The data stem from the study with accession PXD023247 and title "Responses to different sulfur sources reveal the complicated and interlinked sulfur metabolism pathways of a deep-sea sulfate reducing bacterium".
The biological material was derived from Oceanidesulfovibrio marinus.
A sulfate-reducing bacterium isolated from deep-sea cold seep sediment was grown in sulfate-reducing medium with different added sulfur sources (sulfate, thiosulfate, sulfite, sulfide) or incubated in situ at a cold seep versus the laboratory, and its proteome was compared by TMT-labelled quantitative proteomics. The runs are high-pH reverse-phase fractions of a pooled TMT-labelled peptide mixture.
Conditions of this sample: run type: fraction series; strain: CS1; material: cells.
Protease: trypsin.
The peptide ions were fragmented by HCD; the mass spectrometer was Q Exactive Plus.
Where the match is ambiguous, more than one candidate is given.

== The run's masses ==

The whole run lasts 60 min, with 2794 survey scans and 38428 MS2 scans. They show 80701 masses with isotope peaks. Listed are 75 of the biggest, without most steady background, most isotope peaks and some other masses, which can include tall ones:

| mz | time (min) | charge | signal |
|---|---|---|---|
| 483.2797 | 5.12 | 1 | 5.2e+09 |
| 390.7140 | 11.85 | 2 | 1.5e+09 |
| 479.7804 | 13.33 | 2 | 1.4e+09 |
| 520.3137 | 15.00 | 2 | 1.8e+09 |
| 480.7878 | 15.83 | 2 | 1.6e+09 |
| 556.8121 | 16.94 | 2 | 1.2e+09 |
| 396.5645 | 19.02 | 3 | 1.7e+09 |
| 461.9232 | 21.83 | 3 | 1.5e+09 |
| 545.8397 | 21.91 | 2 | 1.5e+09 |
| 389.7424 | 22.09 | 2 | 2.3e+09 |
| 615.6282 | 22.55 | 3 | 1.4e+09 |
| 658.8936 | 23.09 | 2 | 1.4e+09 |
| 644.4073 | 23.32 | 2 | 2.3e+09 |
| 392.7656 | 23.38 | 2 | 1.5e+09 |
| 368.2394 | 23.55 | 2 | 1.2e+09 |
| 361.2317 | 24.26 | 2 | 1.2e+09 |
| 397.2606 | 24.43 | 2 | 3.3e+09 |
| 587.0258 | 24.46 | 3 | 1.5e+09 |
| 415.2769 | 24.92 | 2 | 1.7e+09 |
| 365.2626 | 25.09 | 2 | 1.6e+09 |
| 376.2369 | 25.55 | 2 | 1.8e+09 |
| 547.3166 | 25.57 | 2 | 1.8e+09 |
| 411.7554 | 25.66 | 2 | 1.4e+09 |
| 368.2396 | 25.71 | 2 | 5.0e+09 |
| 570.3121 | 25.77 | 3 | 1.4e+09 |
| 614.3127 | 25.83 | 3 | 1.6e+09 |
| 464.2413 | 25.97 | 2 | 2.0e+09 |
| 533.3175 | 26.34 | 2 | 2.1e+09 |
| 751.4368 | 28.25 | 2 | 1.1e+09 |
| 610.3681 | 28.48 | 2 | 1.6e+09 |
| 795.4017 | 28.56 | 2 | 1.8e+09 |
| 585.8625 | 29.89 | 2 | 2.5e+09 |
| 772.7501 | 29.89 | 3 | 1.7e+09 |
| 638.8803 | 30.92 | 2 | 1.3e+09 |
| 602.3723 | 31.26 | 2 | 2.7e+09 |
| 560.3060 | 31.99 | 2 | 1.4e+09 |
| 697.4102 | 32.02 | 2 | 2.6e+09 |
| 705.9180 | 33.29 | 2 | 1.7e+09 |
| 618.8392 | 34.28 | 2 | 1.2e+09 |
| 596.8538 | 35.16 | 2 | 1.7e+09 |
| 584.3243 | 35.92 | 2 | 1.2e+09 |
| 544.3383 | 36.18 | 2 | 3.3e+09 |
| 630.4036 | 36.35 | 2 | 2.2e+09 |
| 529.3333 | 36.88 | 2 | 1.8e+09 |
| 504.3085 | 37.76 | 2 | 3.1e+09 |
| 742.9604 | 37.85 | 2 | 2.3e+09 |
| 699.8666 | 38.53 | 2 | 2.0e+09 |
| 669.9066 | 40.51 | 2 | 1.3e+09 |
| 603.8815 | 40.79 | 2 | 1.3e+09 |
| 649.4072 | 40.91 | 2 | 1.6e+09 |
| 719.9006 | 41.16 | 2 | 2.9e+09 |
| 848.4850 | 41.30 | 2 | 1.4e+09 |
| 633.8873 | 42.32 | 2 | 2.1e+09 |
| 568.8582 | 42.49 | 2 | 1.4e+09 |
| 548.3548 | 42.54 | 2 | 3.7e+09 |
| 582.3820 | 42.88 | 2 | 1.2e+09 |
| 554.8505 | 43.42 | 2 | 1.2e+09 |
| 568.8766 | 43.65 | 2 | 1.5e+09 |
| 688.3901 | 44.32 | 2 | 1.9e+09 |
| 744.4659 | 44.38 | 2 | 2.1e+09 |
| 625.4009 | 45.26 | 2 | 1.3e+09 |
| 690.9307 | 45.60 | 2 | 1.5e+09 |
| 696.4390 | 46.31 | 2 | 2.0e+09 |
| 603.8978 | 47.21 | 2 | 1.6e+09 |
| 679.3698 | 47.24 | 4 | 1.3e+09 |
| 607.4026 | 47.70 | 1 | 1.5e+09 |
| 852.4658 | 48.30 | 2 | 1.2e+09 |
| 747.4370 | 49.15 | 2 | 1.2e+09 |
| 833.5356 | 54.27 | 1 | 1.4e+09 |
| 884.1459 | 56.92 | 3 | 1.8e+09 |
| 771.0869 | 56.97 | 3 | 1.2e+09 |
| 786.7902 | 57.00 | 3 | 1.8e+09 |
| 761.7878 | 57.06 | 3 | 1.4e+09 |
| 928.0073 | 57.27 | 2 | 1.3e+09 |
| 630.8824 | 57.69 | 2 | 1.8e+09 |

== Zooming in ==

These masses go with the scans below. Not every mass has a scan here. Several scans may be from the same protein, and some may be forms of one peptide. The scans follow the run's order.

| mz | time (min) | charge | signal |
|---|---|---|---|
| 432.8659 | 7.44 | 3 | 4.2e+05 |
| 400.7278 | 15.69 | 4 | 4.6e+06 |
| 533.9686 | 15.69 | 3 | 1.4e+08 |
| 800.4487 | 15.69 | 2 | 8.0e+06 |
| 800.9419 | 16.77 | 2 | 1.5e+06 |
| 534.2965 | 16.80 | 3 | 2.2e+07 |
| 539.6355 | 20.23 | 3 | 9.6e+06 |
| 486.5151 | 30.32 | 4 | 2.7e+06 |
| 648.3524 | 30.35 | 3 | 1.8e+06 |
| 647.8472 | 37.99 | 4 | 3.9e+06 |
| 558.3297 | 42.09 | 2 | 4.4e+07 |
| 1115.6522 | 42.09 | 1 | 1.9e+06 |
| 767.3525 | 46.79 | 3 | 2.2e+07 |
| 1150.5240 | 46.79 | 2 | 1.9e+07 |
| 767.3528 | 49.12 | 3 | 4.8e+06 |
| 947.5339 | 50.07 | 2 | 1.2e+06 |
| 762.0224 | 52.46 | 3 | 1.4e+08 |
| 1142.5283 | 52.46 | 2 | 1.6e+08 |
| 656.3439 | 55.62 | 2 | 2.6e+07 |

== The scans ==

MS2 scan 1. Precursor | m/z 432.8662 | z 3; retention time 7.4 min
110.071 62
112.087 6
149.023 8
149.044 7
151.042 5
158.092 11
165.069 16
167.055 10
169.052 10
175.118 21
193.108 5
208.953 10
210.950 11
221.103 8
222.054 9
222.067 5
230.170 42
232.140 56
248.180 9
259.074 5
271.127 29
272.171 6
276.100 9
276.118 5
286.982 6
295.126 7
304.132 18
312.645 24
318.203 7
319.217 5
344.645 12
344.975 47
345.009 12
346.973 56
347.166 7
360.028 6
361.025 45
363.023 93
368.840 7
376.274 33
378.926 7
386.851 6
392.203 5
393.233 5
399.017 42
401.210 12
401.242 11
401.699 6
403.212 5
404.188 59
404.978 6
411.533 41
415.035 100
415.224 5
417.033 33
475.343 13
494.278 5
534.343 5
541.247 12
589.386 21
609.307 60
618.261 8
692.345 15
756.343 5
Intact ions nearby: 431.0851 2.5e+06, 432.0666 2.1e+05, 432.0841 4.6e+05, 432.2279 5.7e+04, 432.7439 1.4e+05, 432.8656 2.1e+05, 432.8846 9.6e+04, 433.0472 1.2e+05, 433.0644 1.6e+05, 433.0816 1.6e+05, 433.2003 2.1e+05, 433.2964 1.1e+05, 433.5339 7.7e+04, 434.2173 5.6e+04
Fragment matches: 175.12 [y(1) +R], 232.14 [y(2) +G], 347.17 [y(3) +D], 404.19 [y(4) +G], 541.25 [y(5) +H], 271.13 [y(5) 2+], 344.65 [y(6) 2+ +M(+15.99)], 393.23 [b(1) +(+229.16)-Y], 494.28 [b(2) +T], 609.31 [b(3) +D], 756.34 [b(4) +M(+15.99)], 158.09 [y(1)-NH3], 312.65 [y(6)-CH4SO 2+], 692.35 [b(4)-CH4SO], 411.53 [p-CH4SO 3+], 110.07 [immonium H], 112.09 [immonium R-NH3], 230.17 [tag ion]
Rank 1: (+229.16)-YTDM(+15.99)HGDGR (confidence 0.99)
From: Periplasmic [NiFe] hydrogenase large subunit (DQK91_07035, A0A6P1ZIP9)

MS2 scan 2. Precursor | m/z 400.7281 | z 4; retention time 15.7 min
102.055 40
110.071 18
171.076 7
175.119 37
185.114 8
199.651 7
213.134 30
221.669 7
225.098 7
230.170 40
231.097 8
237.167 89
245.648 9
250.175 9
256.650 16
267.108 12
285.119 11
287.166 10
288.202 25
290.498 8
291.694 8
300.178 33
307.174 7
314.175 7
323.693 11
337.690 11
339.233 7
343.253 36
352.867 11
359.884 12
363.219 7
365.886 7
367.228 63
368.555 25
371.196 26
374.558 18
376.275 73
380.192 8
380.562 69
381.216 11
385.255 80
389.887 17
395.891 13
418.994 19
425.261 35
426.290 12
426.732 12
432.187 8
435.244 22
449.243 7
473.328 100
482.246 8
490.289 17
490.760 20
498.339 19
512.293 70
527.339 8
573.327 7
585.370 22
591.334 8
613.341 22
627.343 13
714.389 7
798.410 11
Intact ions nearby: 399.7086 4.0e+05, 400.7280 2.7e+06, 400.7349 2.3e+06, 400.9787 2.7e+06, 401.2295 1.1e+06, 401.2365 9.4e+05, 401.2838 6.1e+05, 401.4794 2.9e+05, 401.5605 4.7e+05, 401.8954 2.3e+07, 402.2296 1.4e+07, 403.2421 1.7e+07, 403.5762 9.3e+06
Fragment matches: 376.28 [y(1) +K(+229.16)], 473.33 [y(2) +P], 237.17 [y(2) 2+], 367.23 [b(1) +(+229.16)-H], 627.34 [b(3) +PY], 314.18 [b(3) 2+], 371.20 [b(4) 2+ +N], 798.41 [b(5) +G], 449.24 [b(6) 2+ +V], 490.76 [b(7)-H2O 2+], 339.23 [a(1)], 432.19 [internal-PYNG], 102.06 [immonium E], 110.07 [immonium H], 230.17 [tag ion]
Rank 1: (+229.16)-HPYNGVTEPK(+229.16) (confidence 0.99)
From: Periplasmic [NiFe] hydrogenase large subunit (DQK91_07035, A0A6P1ZIP9)

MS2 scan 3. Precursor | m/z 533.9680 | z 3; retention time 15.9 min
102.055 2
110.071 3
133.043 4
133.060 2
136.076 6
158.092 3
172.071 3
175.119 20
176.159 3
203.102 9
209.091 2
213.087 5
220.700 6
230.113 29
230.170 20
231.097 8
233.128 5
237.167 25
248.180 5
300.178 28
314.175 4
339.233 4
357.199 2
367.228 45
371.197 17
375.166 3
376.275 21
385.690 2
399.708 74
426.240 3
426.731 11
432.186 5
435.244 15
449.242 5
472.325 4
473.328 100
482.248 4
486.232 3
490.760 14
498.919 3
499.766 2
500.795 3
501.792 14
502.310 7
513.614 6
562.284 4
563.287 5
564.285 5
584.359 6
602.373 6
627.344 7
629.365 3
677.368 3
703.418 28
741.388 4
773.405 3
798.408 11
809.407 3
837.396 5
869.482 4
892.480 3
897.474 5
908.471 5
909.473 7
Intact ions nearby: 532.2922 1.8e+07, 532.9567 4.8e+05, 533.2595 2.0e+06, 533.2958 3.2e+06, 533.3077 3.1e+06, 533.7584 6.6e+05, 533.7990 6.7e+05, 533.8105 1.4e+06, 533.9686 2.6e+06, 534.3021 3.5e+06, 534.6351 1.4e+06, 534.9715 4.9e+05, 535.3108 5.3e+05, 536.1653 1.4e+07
The same neutral mass as scan 2, at another charge and at about the same time. The peaks in common include scan 2's b(3), b(3) 2+, b(4) 2+, b(5), b(6) 2+, y(1), y(2) and y(2) 2+.
Fragment matches: 376.28 [y(1) +K(+229.16)], 473.33 [y(2) +P], 237.17 [y(2) 2+], 602.37 [y(3) +E], 703.42 [y(4) +T], 367.23 [b(1) +(+229.16)-H], 627.34 [b(3) +PY], 314.18 [b(3) 2+], 741.39 [b(4) +N], 371.20 [b(4) 2+], 798.41 [b(5) +G], 399.71 [b(5) 2+], 897.47 [b(6) +V], 449.24 [b(6) 2+], 499.77 [b(7) 2+ +T], 564.29 [b(8) 2+ +E], 584.36 [y(3)-H2O], 490.76 [b(7)-H2O 2+], 339.23 [a(1)], 869.48 [a(6)], 172.07 [internal-NG], 203.10 [internal-TE-CO], 213.09 [internal-TE-H2O], 231.10 [internal-TE], 375.17 [internal-PYN], 432.19 [internal-PYNG], 102.06 [immonium E], 110.07 [immonium H], 136.08 [immonium Y], 230.17 [tag ion]
Rank 1: (+229.16)-HPYNGVTEPK(+229.16) (confidence 0.99)
From: Periplasmic [NiFe] hydrogenase large subunit (DQK91_07035, A0A6P1ZIP9)

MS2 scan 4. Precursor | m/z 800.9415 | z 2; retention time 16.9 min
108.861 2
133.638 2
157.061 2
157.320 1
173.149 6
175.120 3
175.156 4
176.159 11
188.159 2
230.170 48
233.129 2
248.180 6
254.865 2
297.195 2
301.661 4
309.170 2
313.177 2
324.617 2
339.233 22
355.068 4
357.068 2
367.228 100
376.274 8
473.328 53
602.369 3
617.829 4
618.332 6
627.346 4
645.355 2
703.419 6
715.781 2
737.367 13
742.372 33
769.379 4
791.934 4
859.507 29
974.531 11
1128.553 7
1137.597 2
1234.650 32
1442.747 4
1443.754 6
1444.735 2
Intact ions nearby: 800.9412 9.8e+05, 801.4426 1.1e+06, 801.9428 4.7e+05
Compared with scan 2, the neutral mass is about 0.99 Da heavier. The peaks in common include scan 2's b(1), b(3), y(1) and y(2).
Fragment matches: 376.27 [y(1) +K(+229.16)], 473.33 [y(2) +P], 602.37 [y(3) +E], 703.42 [y(4) +T], 859.51 [y(6) +GV], 974.53 [y(7) +N(+0.98)], 1137.60 [y(8) +Y], 1234.65 [y(9) +P], 617.83 [y(9) 2+], 367.23 [b(1) +(+229.16)-H], 627.35 [b(3) +PY], 742.37 [b(4) +N(+0.98)], 1128.55 [b(8)], 339.23 [a(1)], 791.93 [p-H2O 2+], 230.17 [tag ion]
Rank 1: (+229.16)-HPYN(+0.98)GVTEPK(+229.16) (confidence 0.99)
From: Periplasmic [NiFe] hydrogenase large subunit (DQK91_07035, A0A6P1ZIP9)

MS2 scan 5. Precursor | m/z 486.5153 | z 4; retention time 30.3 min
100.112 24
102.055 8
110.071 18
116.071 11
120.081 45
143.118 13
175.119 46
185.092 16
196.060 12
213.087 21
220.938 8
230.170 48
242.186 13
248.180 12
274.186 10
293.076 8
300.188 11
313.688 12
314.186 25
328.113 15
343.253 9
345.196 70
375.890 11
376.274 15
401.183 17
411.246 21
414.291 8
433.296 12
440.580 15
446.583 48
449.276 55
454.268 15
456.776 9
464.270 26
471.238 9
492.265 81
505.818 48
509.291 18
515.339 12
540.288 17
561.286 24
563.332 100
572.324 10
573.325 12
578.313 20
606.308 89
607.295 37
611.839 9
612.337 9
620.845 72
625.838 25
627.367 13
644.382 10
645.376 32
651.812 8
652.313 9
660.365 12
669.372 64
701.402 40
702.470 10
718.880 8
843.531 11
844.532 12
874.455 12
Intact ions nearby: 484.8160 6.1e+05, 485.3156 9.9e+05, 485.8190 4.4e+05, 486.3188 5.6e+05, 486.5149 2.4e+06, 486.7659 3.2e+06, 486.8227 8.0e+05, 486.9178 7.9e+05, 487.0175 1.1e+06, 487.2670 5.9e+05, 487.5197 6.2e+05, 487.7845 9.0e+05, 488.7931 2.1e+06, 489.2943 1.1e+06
Fragment matches: 175.12 [y(1) +R], 274.19 [y(2) +V], 411.25 [y(3) +H], 540.29 [y(4) +E], 449.28 [y(5) 2+ +K(+229.16)], 505.82 [y(6) 2+ +I], 563.33 [y(7) 2+ +D], 375.89 [y(7) 3+], 620.85 [y(8) 2+ +D], 669.37 [y(9) 2+ +P], 446.58 [y(9) 3+], 345.20 [b(1) +(+229.16)-D], 492.27 [b(2) +F], 606.31 [b(3) +N], 611.84 [y(8)-H2O 2+], 612.34 [y(8)-NH3 2+], 660.37 [y(9)-H2O 2+], 464.27 [a(2)], 578.31 [a(3)], 185.09 [internal-PD-CO], 213.09 [internal-PD], 328.11 [internal-PDD], 701.40 [internal-DDIK(+229.16)], 102.06 [immonium E], 110.07 [immonium H], 120.08 [immonium F], 230.17 [tag ion]
Rank 1: (+229.16)-DFNPDDIK(+229.16)EHVR (confidence 0.99)
From: Periplasmic [NiFe] hydrogenase large subunit (DQK91_07035, A0A6P1ZIP9)

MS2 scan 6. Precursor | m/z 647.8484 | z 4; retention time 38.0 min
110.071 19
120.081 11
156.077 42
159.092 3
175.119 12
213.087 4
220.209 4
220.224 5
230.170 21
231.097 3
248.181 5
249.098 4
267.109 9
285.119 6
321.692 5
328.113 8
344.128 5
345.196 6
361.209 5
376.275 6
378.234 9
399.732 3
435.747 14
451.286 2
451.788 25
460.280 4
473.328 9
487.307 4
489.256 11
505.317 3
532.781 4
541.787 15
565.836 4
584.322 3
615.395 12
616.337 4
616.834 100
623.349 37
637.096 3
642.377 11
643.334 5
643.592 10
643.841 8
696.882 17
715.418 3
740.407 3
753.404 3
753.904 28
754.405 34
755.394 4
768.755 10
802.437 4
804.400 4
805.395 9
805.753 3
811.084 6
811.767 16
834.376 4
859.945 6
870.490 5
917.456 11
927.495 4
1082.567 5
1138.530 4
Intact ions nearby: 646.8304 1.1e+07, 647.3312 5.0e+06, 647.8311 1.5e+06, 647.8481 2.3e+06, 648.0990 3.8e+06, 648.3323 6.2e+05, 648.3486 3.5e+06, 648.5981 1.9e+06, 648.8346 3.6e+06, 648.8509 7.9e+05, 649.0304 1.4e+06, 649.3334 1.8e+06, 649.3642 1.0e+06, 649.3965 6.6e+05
Fragment matches: 156.08 [y(1) +H], 285.12 [y(2) +E], 642.38 [y(3) +K(+229.16)], 321.69 [y(3) 2+], 378.23 [y(4) 2+ +I], 870.49 [y(5) +D], 435.75 [y(5) 2+], 1082.57 [y(7) +PD], 541.79 [y(7) 2+], 345.20 [b(1) +(+229.16)-D], 451.79 [b(4) 2+ +LSK(+229.16)], 565.84 [b(6) 2+ +PM], 623.35 [b(7) 2+ +D], 696.88 [b(8) 2+ +F], 753.90 [b(9) 2+ +N], 802.44 [b(10) 2+ +P], 859.95 [b(11) 2+ +D], 917.46 [b(12) 2+ +D], 768.76 [b(14) 3+ +IK(+229.16)], 811.77 [b(15) 3+ +E], 267.11 [y(2)-H2O], 532.78 [y(7)-H2O 2+], 643.59 [p-NH3 4+], 213.09 [internal-PD], 328.11 [internal-PDD], 344.13 [internal-PMD], 487.31 [internal-K(+229.16)E], 715.42 [internal-DIK(+229.16)E], 927.50 [internal-PDDIK(+229.16)E], 110.07 [immonium H], 120.08 [immonium F], 230.17 [tag ion], 643.84 [p-NH3 4+ isotope], 754.41 [b(9) 2+ isotope]
Rank 1: (+229.16)-DLSK(+229.16)PMDFNPDDIK(+229.16)EH (confidence 0.99)
From: Periplasmic [NiFe] hydrogenase large subunit (DQK91_07035, A0A6P1ZIP9)

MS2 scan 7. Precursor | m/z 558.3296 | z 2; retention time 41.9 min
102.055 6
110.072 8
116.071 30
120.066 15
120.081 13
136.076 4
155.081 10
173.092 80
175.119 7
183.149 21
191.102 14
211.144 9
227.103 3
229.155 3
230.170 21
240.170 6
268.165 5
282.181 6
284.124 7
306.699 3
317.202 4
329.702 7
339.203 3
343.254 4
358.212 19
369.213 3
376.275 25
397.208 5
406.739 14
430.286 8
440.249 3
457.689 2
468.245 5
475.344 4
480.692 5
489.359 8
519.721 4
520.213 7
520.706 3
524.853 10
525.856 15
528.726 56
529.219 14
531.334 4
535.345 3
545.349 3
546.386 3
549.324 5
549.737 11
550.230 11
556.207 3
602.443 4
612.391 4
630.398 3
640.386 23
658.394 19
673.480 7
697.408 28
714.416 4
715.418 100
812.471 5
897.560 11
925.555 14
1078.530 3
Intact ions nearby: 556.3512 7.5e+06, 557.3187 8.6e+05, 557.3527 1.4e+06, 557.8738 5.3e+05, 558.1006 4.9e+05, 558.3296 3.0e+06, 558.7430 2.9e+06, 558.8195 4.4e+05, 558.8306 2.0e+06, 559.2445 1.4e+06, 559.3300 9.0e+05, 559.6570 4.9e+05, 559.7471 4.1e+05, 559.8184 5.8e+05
Fragment matches: 120.07 [y(1) +T], 191.10 [y(2) +A], 317.20 [b(1) +(+229.16)-S], 430.29 [b(2) +I], 658.39 [b(4) +EV], 715.42 [b(5) +G], 812.47 [b(6) +P], 925.56 [b(7) +L], 102.06 [y(1)-H2O], 173.09 [y(2)-H2O], 440.25 [y(5)-H2O], 640.39 [b(4)-H2O], 697.41 [b(5)-H2O], 531.33 [a(3)], 630.40 [a(4)], 897.56 [a(7)], 549.32 [p-H2O 2+], 155.08 [internal-GP], 183.15 [internal-PL-CO], 211.14 [internal-PL], 268.17 [internal-GPL], 282.18 [internal-PLA], 339.20 [internal-GPLA], 230.17 [tag ion]
Rank 1: (+229.16)-SIEVGPLAT (confidence 0.99)
From: Periplasmic [NiFe] hydrogenase large subunit (DQK91_07035, A0A6P1ZIP9)

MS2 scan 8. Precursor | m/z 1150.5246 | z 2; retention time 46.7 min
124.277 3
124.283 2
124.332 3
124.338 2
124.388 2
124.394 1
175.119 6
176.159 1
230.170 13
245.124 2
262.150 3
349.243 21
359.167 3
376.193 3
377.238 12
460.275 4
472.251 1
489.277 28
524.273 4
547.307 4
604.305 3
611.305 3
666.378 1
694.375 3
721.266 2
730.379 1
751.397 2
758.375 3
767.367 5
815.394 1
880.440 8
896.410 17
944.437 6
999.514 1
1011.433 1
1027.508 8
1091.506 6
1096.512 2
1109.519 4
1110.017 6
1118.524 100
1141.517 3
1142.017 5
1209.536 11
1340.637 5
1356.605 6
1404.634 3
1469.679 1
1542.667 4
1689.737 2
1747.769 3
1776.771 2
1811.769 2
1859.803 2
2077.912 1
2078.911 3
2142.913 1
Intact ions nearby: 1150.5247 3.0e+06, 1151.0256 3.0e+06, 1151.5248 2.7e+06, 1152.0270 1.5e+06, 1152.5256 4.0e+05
Fragment matches: 175.12 [y(1) +R], 262.15 [y(2) +S], 376.19 [y(3) +N], 489.28 [y(4) +L], 604.31 [y(5) +D], 767.37 [y(6) +Y], 896.41 [y(7) +E], 1011.43 [y(8) +D], 1209.54 [y(10) +PT], 1356.61 [y(11) +F], 1542.67 [y(13) +GE], 1689.74 [y(14) +F], 1776.77 [y(15) +S], 377.24 [b(1) +(+229.16)-F], 524.27 [b(2) +M(+15.99)], 611.31 [b(3) +S], 758.38 [b(4) +F], 815.39 [b(5) +G], 944.44 [b(6) +E], 1091.51 [b(7) +F], 1404.63 [b(10) +PTD], 1811.77 [b(13) +EYD], 245.12 [y(2)-NH3], 359.17 [y(3)-NH3], 472.25 [y(4)-NH3], 1859.80 [y(16)-CH4SO], 460.28 [b(2)-CH4SO], 547.31 [b(3)-CH4SO], 694.38 [b(4)-CH4SO], 751.40 [b(5)-CH4SO], 880.44 [b(6)-CH4SO], 1027.51 [b(7)-CH4SO], 1340.64 [b(10)-CH4SO], 1469.68 [b(11)-CH4SO], 1747.77 [b(13)-CH4SO], 349.24 [a(1)], 730.38 [a(4)], 1118.52 [p-CH4SO 2+], 1141.52 [p-H2O 2+], 1142.02 [p-NH3 2+], 721.27 [internal-PTDEYD], 230.17 [tag ion]
Rank 1: (+229.16)-FM(+15.99)SFGEFPTDEYDLNSR (confidence 0.99)
From: Periplasmic [NiFe] hydrogenase large subunit (DQK91_07035, A0A6P1ZIP9)

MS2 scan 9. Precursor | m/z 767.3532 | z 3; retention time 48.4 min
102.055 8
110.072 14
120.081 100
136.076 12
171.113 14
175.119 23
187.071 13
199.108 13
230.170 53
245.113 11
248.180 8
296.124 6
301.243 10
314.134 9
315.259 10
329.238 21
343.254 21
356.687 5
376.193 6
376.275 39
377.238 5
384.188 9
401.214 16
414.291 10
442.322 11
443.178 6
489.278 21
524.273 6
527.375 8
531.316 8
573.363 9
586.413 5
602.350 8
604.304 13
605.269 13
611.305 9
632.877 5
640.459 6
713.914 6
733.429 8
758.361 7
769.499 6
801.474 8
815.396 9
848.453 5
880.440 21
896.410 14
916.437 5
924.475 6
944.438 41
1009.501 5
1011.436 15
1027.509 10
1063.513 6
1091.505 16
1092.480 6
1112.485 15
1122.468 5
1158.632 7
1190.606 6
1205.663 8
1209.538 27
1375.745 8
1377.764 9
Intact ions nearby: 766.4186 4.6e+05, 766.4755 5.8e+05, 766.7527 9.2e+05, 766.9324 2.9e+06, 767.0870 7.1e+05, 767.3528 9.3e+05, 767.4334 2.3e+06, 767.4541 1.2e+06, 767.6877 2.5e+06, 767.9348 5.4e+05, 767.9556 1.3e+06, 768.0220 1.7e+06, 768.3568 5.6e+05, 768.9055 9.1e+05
The same neutral mass as scan 8, in a different charge state, but 2 min later. The peaks in common include that scan's b(7), y(1), y(3), y(4), y(5), y(7), y(8) and y(10).
Fragment matches: 175.12 [y(1) +R], 376.19 [y(3) +NS], 489.28 [y(4) +L], 604.30 [y(5) +D], 384.19 [y(6) 2+ +Y], 896.41 [y(7) +E], 1011.44 [y(8) +D], 1112.49 [y(9) +T], 1209.54 [y(10) +P], 605.27 [y(10) 2+], 377.24 [b(1) +(+229.16)-F], 524.27 [b(2) +M(+15.99)], 611.31 [b(3) +S], 815.40 [b(5) +FG], 944.44 [b(6) +E], 1091.51 [b(7) +F], 880.44 [b(6)-CH4SO], 1027.51 [b(7)-CH4SO], 916.44 [a(6)], 1063.51 [a(7)], 171.11 [internal-PT-CO], 187.07 [internal-GE], 199.11 [internal-PT], 296.12 [internal-PTD-H2O], 314.13 [internal-PTD], 443.18 [internal-PTDE], 102.06 [immonium E], 120.08 [immonium F], 136.08 [immonium Y], 230.17 [tag ion]
Rank 1: (+229.16)-FM(+15.99)SFGEFPTDEYDLNSR (confidence 0.99)
From: Periplasmic [NiFe] hydrogenase large subunit (DQK91_07035, A0A6P1ZIP9)

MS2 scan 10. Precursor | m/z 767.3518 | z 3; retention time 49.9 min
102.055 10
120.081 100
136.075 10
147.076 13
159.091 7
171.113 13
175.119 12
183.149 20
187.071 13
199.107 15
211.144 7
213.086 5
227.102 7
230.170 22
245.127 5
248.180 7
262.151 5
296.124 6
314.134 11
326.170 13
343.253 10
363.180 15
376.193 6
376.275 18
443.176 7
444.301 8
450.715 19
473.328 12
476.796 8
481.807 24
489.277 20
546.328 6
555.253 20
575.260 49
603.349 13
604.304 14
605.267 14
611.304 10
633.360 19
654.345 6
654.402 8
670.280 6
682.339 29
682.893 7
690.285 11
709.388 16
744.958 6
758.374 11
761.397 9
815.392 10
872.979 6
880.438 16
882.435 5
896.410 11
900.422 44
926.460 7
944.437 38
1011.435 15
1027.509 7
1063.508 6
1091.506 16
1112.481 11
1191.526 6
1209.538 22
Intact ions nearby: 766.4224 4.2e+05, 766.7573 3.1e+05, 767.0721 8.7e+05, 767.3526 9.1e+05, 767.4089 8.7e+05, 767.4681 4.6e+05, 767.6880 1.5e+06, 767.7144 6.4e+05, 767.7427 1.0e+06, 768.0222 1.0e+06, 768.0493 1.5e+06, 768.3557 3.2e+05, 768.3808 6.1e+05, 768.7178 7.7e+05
The same neutral mass as scan 8, in a different charge state, but 3 min later. Recurring here: that scan's y(1), y(2), y(3), y(4), y(5), y(7), y(8) and y(10).
Fragment matches: 175.12 [y(1) +R], 262.15 [y(2) +S], 376.19 [y(3) +N], 489.28 [y(4) +L], 604.30 [y(5) +D], 896.41 [y(7) +EY], 1011.44 [y(8) +D], 1112.48 [y(9) +T], 1209.54 [y(10) +P], 605.27 [y(10) 2+], 611.30 [b(3) +(+229.16)-FM(+15.99)S], 758.37 [b(4) +F], 815.39 [b(5) +G], 944.44 [b(6) +E], 1091.51 [b(7) +F], 245.13 [y(2)-NH3], 1191.53 [y(10)-H2O], 880.44 [b(6)-CH4SO], 1027.51 [b(7)-CH4SO], 1063.51 [a(7)], 296.12 [internal-PTD-H2O], 314.13 [internal-PTD], 443.18 [internal-PTDE], 102.06 [immonium E], 120.08 [immonium F], 136.08 [immonium Y], 230.17 [tag ion]
Rank 1: (+229.16)-FM(+15.99)SFGEFPTDEYDLNSR (confidence 0.99)
From: Periplasmic [NiFe] hydrogenase large subunit (DQK91_07035, A0A6P1ZIP9)

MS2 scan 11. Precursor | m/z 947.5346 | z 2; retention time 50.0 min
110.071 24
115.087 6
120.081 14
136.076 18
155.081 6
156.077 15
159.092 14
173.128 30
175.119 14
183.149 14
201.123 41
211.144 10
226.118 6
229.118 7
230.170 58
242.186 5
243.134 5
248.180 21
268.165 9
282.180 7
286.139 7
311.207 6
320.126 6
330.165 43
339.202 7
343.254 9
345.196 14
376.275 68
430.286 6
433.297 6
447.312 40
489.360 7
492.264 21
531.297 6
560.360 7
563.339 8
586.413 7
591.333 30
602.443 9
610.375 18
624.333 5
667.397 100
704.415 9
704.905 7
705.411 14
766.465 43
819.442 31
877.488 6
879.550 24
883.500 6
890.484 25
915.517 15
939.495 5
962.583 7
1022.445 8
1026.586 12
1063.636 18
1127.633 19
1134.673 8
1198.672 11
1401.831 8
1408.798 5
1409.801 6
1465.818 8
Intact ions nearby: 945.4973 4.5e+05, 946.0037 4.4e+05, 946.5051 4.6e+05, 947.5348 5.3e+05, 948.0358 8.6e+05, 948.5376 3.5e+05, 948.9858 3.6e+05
Fragment matches: 376.28 [y(1) +K(+229.16)], 447.31 [y(2) +A], 610.38 [y(3) +Y], 667.40 [y(4) +G], 766.47 [y(5) +V], 879.55 [y(6) +L], 1026.59 [y(7) +M(+15.99)], 1127.63 [y(8) +T], 1198.67 [y(9) +A], 1408.80 [y(11) +PL], 704.91 [y(11) 2+], 1465.82 [y(12) +G], 201.12 [b(2) +SI], 330.17 [b(3) +E], 430.29 [y(2)-NH3], 962.58 [y(7)-CH4SO], 1063.64 [y(8)-CH4SO], 1134.67 [y(9)-CH4SO], 1401.83 [y(12)-CH4SO], 173.13 [a(2)], 155.08 [internal-GP], 183.15 [internal-PL-CO], 211.14 [internal-PL], 229.12 [internal-EV], 243.13 [internal-IE], 268.17 [internal-GPL], 282.18 [internal-PLA], 286.14 [internal-EVG], 320.13 [internal-ATM(+15.99)], 339.20 [internal-GPLA], 136.08 [immonium Y], 230.17 [tag ion], 1409.80 [y(11) isotope]
Rank 1: SIEVGPLATM(+15.99)LVGYAK(+229.16) (confidence 0.99)
From: Periplasmic [NiFe] hydrogenase large subunit (DQK91_07035, A0A6P1ZIP9)

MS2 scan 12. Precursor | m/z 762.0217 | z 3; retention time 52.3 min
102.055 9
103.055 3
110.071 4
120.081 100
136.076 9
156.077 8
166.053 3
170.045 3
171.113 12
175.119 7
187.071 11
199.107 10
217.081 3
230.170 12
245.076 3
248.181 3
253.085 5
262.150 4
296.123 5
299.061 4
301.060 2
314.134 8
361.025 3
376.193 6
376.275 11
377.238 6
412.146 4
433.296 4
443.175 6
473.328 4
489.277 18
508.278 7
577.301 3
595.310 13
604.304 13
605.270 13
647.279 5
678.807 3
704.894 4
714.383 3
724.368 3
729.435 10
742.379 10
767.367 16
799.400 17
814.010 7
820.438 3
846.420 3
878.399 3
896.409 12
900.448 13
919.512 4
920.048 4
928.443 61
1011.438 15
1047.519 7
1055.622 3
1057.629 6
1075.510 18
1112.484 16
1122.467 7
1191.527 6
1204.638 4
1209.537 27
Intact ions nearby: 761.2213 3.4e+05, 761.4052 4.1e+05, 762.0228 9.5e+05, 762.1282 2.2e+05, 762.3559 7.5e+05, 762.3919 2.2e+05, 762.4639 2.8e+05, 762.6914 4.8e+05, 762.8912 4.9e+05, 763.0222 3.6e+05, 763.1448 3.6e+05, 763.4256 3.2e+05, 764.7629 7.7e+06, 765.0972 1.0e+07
Relative to scan 10, this peptide measures about 15.99 Da lighter. Recurring here: that scan's y(3), y(4), y(5), y(7), y(8), y(9), y(10) and y(10) 2+. Moved by the same mass: that scan's b(3) to 595.31, b(4) to 742.38, b(5) to 799.40, b(6) to 928.44, b(7) to 1075.51.
Fragment matches: 175.12 [y(1) +R], 262.15 [y(2) +S], 376.19 [y(3) +N], 489.28 [y(4) +L], 604.30 [y(5) +D], 767.37 [y(6) +Y], 896.41 [y(7) +E], 1011.44 [y(8) +D], 1112.48 [y(9) +T], 1209.54 [y(10) +P], 605.27 [y(10) 2+], 678.81 [y(11) 2+ +F], 377.24 [b(1) +(+229.16)-F], 508.28 [b(2) +M], 595.31 [b(3) +S], 742.38 [b(4) +F], 799.40 [b(5) +G], 928.44 [b(6) +E], 1075.51 [b(7) +F], 878.40 [y(7)-H2O], 1191.53 [y(10)-H2O], 577.30 [b(3)-H2O], 724.37 [b(4)-H2O], 714.38 [a(4)], 900.45 [a(6)], 1047.52 [a(7)], 171.11 [internal-PT-CO], 187.07 [internal-GE], 199.11 [internal-PT], 217.08 [internal-TD], 245.08 [internal-DE], 296.12 [internal-PTD-H2O], 314.13 [internal-PTD], 443.18 [internal-PTDE], 102.06 [immonium E], 120.08 [immonium F], 136.08 [immonium Y], 230.17 [tag ion]
Rank 1: (+229.16)-FMSFGEFPTDEYDLNSR (confidence 0.99)
From: Periplasmic [NiFe] hydrogenase large subunit (DQK91_07035, A0A6P1ZIP9)

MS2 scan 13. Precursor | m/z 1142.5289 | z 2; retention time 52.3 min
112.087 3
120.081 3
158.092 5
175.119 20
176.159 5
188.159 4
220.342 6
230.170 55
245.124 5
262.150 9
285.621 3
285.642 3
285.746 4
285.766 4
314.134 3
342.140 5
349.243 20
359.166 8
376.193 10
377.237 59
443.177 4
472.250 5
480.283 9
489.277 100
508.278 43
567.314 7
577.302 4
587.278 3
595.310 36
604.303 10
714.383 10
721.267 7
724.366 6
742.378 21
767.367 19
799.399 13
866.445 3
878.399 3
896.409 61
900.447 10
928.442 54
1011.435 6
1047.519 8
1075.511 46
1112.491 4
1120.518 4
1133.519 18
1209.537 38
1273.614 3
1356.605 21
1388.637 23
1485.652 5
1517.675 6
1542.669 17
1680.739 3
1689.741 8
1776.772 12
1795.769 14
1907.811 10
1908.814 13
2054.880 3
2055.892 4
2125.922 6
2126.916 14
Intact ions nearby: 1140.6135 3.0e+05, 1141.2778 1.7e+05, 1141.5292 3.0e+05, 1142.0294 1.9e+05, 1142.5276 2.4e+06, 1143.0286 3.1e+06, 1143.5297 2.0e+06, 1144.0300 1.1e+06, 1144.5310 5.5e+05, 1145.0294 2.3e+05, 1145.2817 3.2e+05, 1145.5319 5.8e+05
The same neutral mass as scan 12, in a different charge state and at about the same time. Shared peaks include scan 12's y(3), y(4), y(5), y(6), y(7), y(8), y(9) and y(10).
Fragment matches: 175.12 [y(1) +R], 262.15 [y(2) +S], 376.19 [y(3) +N], 489.28 [y(4) +L], 604.30 [y(5) +D], 767.37 [y(6) +Y], 896.41 [y(7) +E], 1011.44 [y(8) +D], 1112.49 [y(9) +T], 1209.54 [y(10) +P], 1356.61 [y(11) +F], 1485.65 [y(12) +E], 1542.67 [y(13) +G], 1689.74 [y(14) +F], 1776.77 [y(15) +S], 1907.81 [y(16) +M], 377.24 [b(1) +(+229.16)-F], 508.28 [b(2) +M], 595.31 [b(3) +S], 742.38 [b(4) +F], 799.40 [b(5) +G], 928.44 [b(6) +E], 1075.51 [b(7) +F], 1273.61 [b(9) +PT], 1388.64 [b(10) +D], 1517.68 [b(11) +E], 1680.74 [b(12) +Y], 1795.77 [b(13) +D], 158.09 [y(1)-NH3], 245.12 [y(2)-NH3], 359.17 [y(3)-NH3], 472.25 [y(4)-NH3], 587.28 [y(5)-NH3], 878.40 [y(7)-H2O], 577.30 [b(3)-H2O], 724.37 [b(4)-H2O], 349.24 [a(1)], 480.28 [a(2)], 567.31 [a(3)], 714.38 [a(4)], 900.45 [a(6)], 1047.52 [a(7)], 1133.52 [p-H2O 2+], 314.13 [internal-PTD], 443.18 [internal-PTDE], 721.27 [internal-PTDEYD], 112.09 [immonium R-NH3], 120.08 [immonium F], 230.17 [tag ion], 1908.81 [y(16) isotope]
Rank 1: (+229.16)-FMSFGEFPTDEYDLNSR (confidence 0.99)
From: Periplasmic [NiFe] hydrogenase large subunit (DQK91_07035, A0A6P1ZIP9)

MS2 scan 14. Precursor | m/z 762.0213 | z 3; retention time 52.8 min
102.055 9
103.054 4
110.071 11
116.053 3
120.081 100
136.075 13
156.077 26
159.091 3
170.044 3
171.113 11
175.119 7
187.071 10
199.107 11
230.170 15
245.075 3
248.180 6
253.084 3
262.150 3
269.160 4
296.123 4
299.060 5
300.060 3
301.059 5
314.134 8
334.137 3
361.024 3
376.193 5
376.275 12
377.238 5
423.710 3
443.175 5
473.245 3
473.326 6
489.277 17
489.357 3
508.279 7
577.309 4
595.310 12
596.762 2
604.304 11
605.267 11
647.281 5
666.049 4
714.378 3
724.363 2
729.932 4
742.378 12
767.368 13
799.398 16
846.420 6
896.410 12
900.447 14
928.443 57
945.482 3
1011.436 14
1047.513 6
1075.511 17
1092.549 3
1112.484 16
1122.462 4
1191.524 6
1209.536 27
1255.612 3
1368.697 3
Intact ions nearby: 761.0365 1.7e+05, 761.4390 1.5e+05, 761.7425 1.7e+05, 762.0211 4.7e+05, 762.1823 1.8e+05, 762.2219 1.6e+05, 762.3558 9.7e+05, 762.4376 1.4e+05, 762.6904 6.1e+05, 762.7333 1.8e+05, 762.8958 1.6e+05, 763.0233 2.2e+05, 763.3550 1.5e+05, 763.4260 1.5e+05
Same neutral mass as scan 13, at another charge and at about the same time. Recurring here: that scan's y(3), y(4), y(5), y(6), y(7), y(8), y(9) and y(10).
Fragment matches: 175.12 [y(1) +R], 262.15 [y(2) +S], 376.19 [y(3) +N], 489.28 [y(4) +L], 604.30 [y(5) +D], 767.37 [y(6) +Y], 896.41 [y(7) +E], 1011.44 [y(8) +D], 1112.48 [y(9) +T], 1209.54 [y(10) +P], 605.27 [y(10) 2+], 377.24 [b(1) +(+229.16)-F], 508.28 [b(2) +M], 595.31 [b(3) +S], 742.38 [b(4) +F], 799.40 [b(5) +G], 928.44 [b(6) +E], 1075.51 [b(7) +F], 1191.52 [y(10)-H2O], 596.76 [y(10)-NH3 2+], 724.36 [b(4)-H2O], 900.45 [a(6)], 1047.51 [a(7)], 171.11 [internal-PT-CO], 187.07 [internal-GE], 199.11 [internal-PT], 245.08 [internal-DE], 296.12 [internal-PTD-H2O], 314.13 [internal-PTD], 334.14 [internal-FGE], 443.18 [internal-PTDE], 102.06 [immonium E], 120.08 [immonium F], 136.08 [immonium Y], 230.17 [tag ion]
Rank 1: (+229.16)-FMSFGEFPTDEYDLNSR (confidence 0.99)
From: Periplasmic [NiFe] hydrogenase large subunit (DQK91_07035, A0A6P1ZIP9)

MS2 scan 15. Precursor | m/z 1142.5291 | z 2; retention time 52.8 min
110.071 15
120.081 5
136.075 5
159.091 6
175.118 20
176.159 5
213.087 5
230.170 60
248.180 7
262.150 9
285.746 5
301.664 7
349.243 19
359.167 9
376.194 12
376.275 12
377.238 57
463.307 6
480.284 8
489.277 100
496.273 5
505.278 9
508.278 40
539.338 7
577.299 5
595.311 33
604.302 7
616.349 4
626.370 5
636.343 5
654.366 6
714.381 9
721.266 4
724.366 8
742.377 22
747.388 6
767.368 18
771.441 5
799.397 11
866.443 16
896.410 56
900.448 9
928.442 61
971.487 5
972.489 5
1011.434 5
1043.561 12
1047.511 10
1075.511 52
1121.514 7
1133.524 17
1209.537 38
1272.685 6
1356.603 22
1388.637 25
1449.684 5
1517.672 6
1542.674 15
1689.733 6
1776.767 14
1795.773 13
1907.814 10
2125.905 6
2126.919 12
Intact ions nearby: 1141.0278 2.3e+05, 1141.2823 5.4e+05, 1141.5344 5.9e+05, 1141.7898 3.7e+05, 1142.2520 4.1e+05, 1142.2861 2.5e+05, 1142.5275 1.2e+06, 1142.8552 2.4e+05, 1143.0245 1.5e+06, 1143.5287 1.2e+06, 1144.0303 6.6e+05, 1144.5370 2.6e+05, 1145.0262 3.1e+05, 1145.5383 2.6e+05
The same neutral mass as scan 12, at another charge. Shared peaks include that scan's y(2), y(3), y(4), y(5), y(6), y(7), y(8) and y(10).
Fragment matches: 175.12 [y(1) +R], 262.15 [y(2) +S], 376.19 [y(3) +N], 489.28 [y(4) +L], 604.30 [y(5) +D], 767.37 [y(6) +Y], 896.41 [y(7) +E], 1011.43 [y(8) +D], 1209.54 [y(10) +PT], 1356.60 [y(11) +F], 1542.67 [y(13) +GE], 1689.73 [y(14) +F], 1776.77 [y(15) +S], 1907.81 [y(16) +M], 377.24 [b(1) +(+229.16)-F], 508.28 [b(2) +M], 595.31 [b(3) +S], 742.38 [b(4) +F], 799.40 [b(5) +G], 928.44 [b(6) +E], 1075.51 [b(7) +F], 1388.64 [b(10) +PTD], 1517.67 [b(11) +E], 1795.77 [b(13) +YD], 359.17 [y(3)-NH3], 577.30 [b(3)-H2O], 724.37 [b(4)-H2O], 349.24 [a(1)], 480.28 [a(2)], 714.38 [a(4)], 900.45 [a(6)], 1047.51 [a(7)], 1133.52 [p-H2O 2+], 721.27 [internal-PTDEYD], 120.08 [immonium F], 136.08 [immonium Y], 230.17 [tag ion]
Rank 1: (+229.16)-FMSFGEFPTDEYDLNSR (confidence 0.99)
From: Periplasmic [NiFe] hydrogenase large subunit (DQK91_07035, A0A6P1ZIP9)

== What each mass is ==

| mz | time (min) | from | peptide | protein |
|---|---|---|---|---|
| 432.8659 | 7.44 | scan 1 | (+229.16)-YTDM(+15.99)HGDGR | Periplasmic [NiFe] hydrogenase large subunit (A0A6P1ZIP9) |
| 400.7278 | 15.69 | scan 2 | (+229.16)-HPYNGVTEPK(+229.16) | Periplasmic [NiFe] hydrogenase large subunit (A0A6P1ZIP9) |
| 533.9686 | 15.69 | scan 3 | (+229.16)-HPYNGVTEPK(+229.16) | Periplasmic [NiFe] hydrogenase large subunit (A0A6P1ZIP9) |
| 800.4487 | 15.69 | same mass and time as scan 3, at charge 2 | (+229.16)-HPYNGVTEPK(+229.16) | Periplasmic [NiFe] hydrogenase large subunit (A0A6P1ZIP9) |
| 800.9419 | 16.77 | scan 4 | (+229.16)-HPYN(+0.98)GVTEPK(+229.16) | Periplasmic [NiFe] hydrogenase large subunit (A0A6P1ZIP9) |
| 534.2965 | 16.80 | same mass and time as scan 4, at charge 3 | (+229.16)-HPYN(+0.98)GVTEPK(+229.16) | Periplasmic [NiFe] hydrogenase large subunit (A0A6P1ZIP9) |
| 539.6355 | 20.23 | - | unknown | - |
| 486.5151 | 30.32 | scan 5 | (+229.16)-DFNPDDIK(+229.16)EHVR | Periplasmic [NiFe] hydrogenase large subunit (A0A6P1ZIP9) |
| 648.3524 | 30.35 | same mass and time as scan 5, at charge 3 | (+229.16)-DFNPDDIK(+229.16)EHVR | Periplasmic [NiFe] hydrogenase large subunit (A0A6P1ZIP9) |
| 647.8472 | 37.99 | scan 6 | (+229.16)-DLSK(+229.16)PMDFNPDDIK(+229.16)EH | Periplasmic [NiFe] hydrogenase large subunit (A0A6P1ZIP9) |
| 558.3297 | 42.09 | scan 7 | (+229.16)-SIEVGPLAT | Periplasmic [NiFe] hydrogenase large subunit (A0A6P1ZIP9) |
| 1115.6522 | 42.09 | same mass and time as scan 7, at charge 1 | (+229.16)-SIEVGPLAT | Periplasmic [NiFe] hydrogenase large subunit (A0A6P1ZIP9) |
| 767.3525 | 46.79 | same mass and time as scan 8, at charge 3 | (+229.16)-FM(+15.99)SFGEFPTDEYDLNSR | Periplasmic [NiFe] hydrogenase large subunit (A0A6P1ZIP9) |
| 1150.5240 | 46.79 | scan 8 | (+229.16)-FM(+15.99)SFGEFPTDEYDLNSR | Periplasmic [NiFe] hydrogenase large subunit (A0A6P1ZIP9) |
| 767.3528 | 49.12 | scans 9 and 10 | (+229.16)-FM(+15.99)SFGEFPTDEYDLNSR | Periplasmic [NiFe] hydrogenase large subunit (A0A6P1ZIP9) |
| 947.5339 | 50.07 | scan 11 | SIEVGPLATM(+15.99)LVGYAK(+229.16) | Periplasmic [NiFe] hydrogenase large subunit (A0A6P1ZIP9) |
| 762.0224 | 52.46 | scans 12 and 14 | (+229.16)-FMSFGEFPTDEYDLNSR | Periplasmic [NiFe] hydrogenase large subunit (A0A6P1ZIP9) |
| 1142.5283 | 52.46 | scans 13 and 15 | (+229.16)-FMSFGEFPTDEYDLNSR | Periplasmic [NiFe] hydrogenase large subunit (A0A6P1ZIP9) |
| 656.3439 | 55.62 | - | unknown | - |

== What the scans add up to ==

- Scans 1, 2, 3, 4, 5, 6, 7, 8, 9, 10, 11, 12, 13, 14 and 15: 7 peptides of Periplasmic [NiFe] hydrogenase large subunit (DQK91_07035, A0A6P1ZIP9). These scans cover residues 283-299, 310-327, 338-356 and 369-384 of its 554 residues.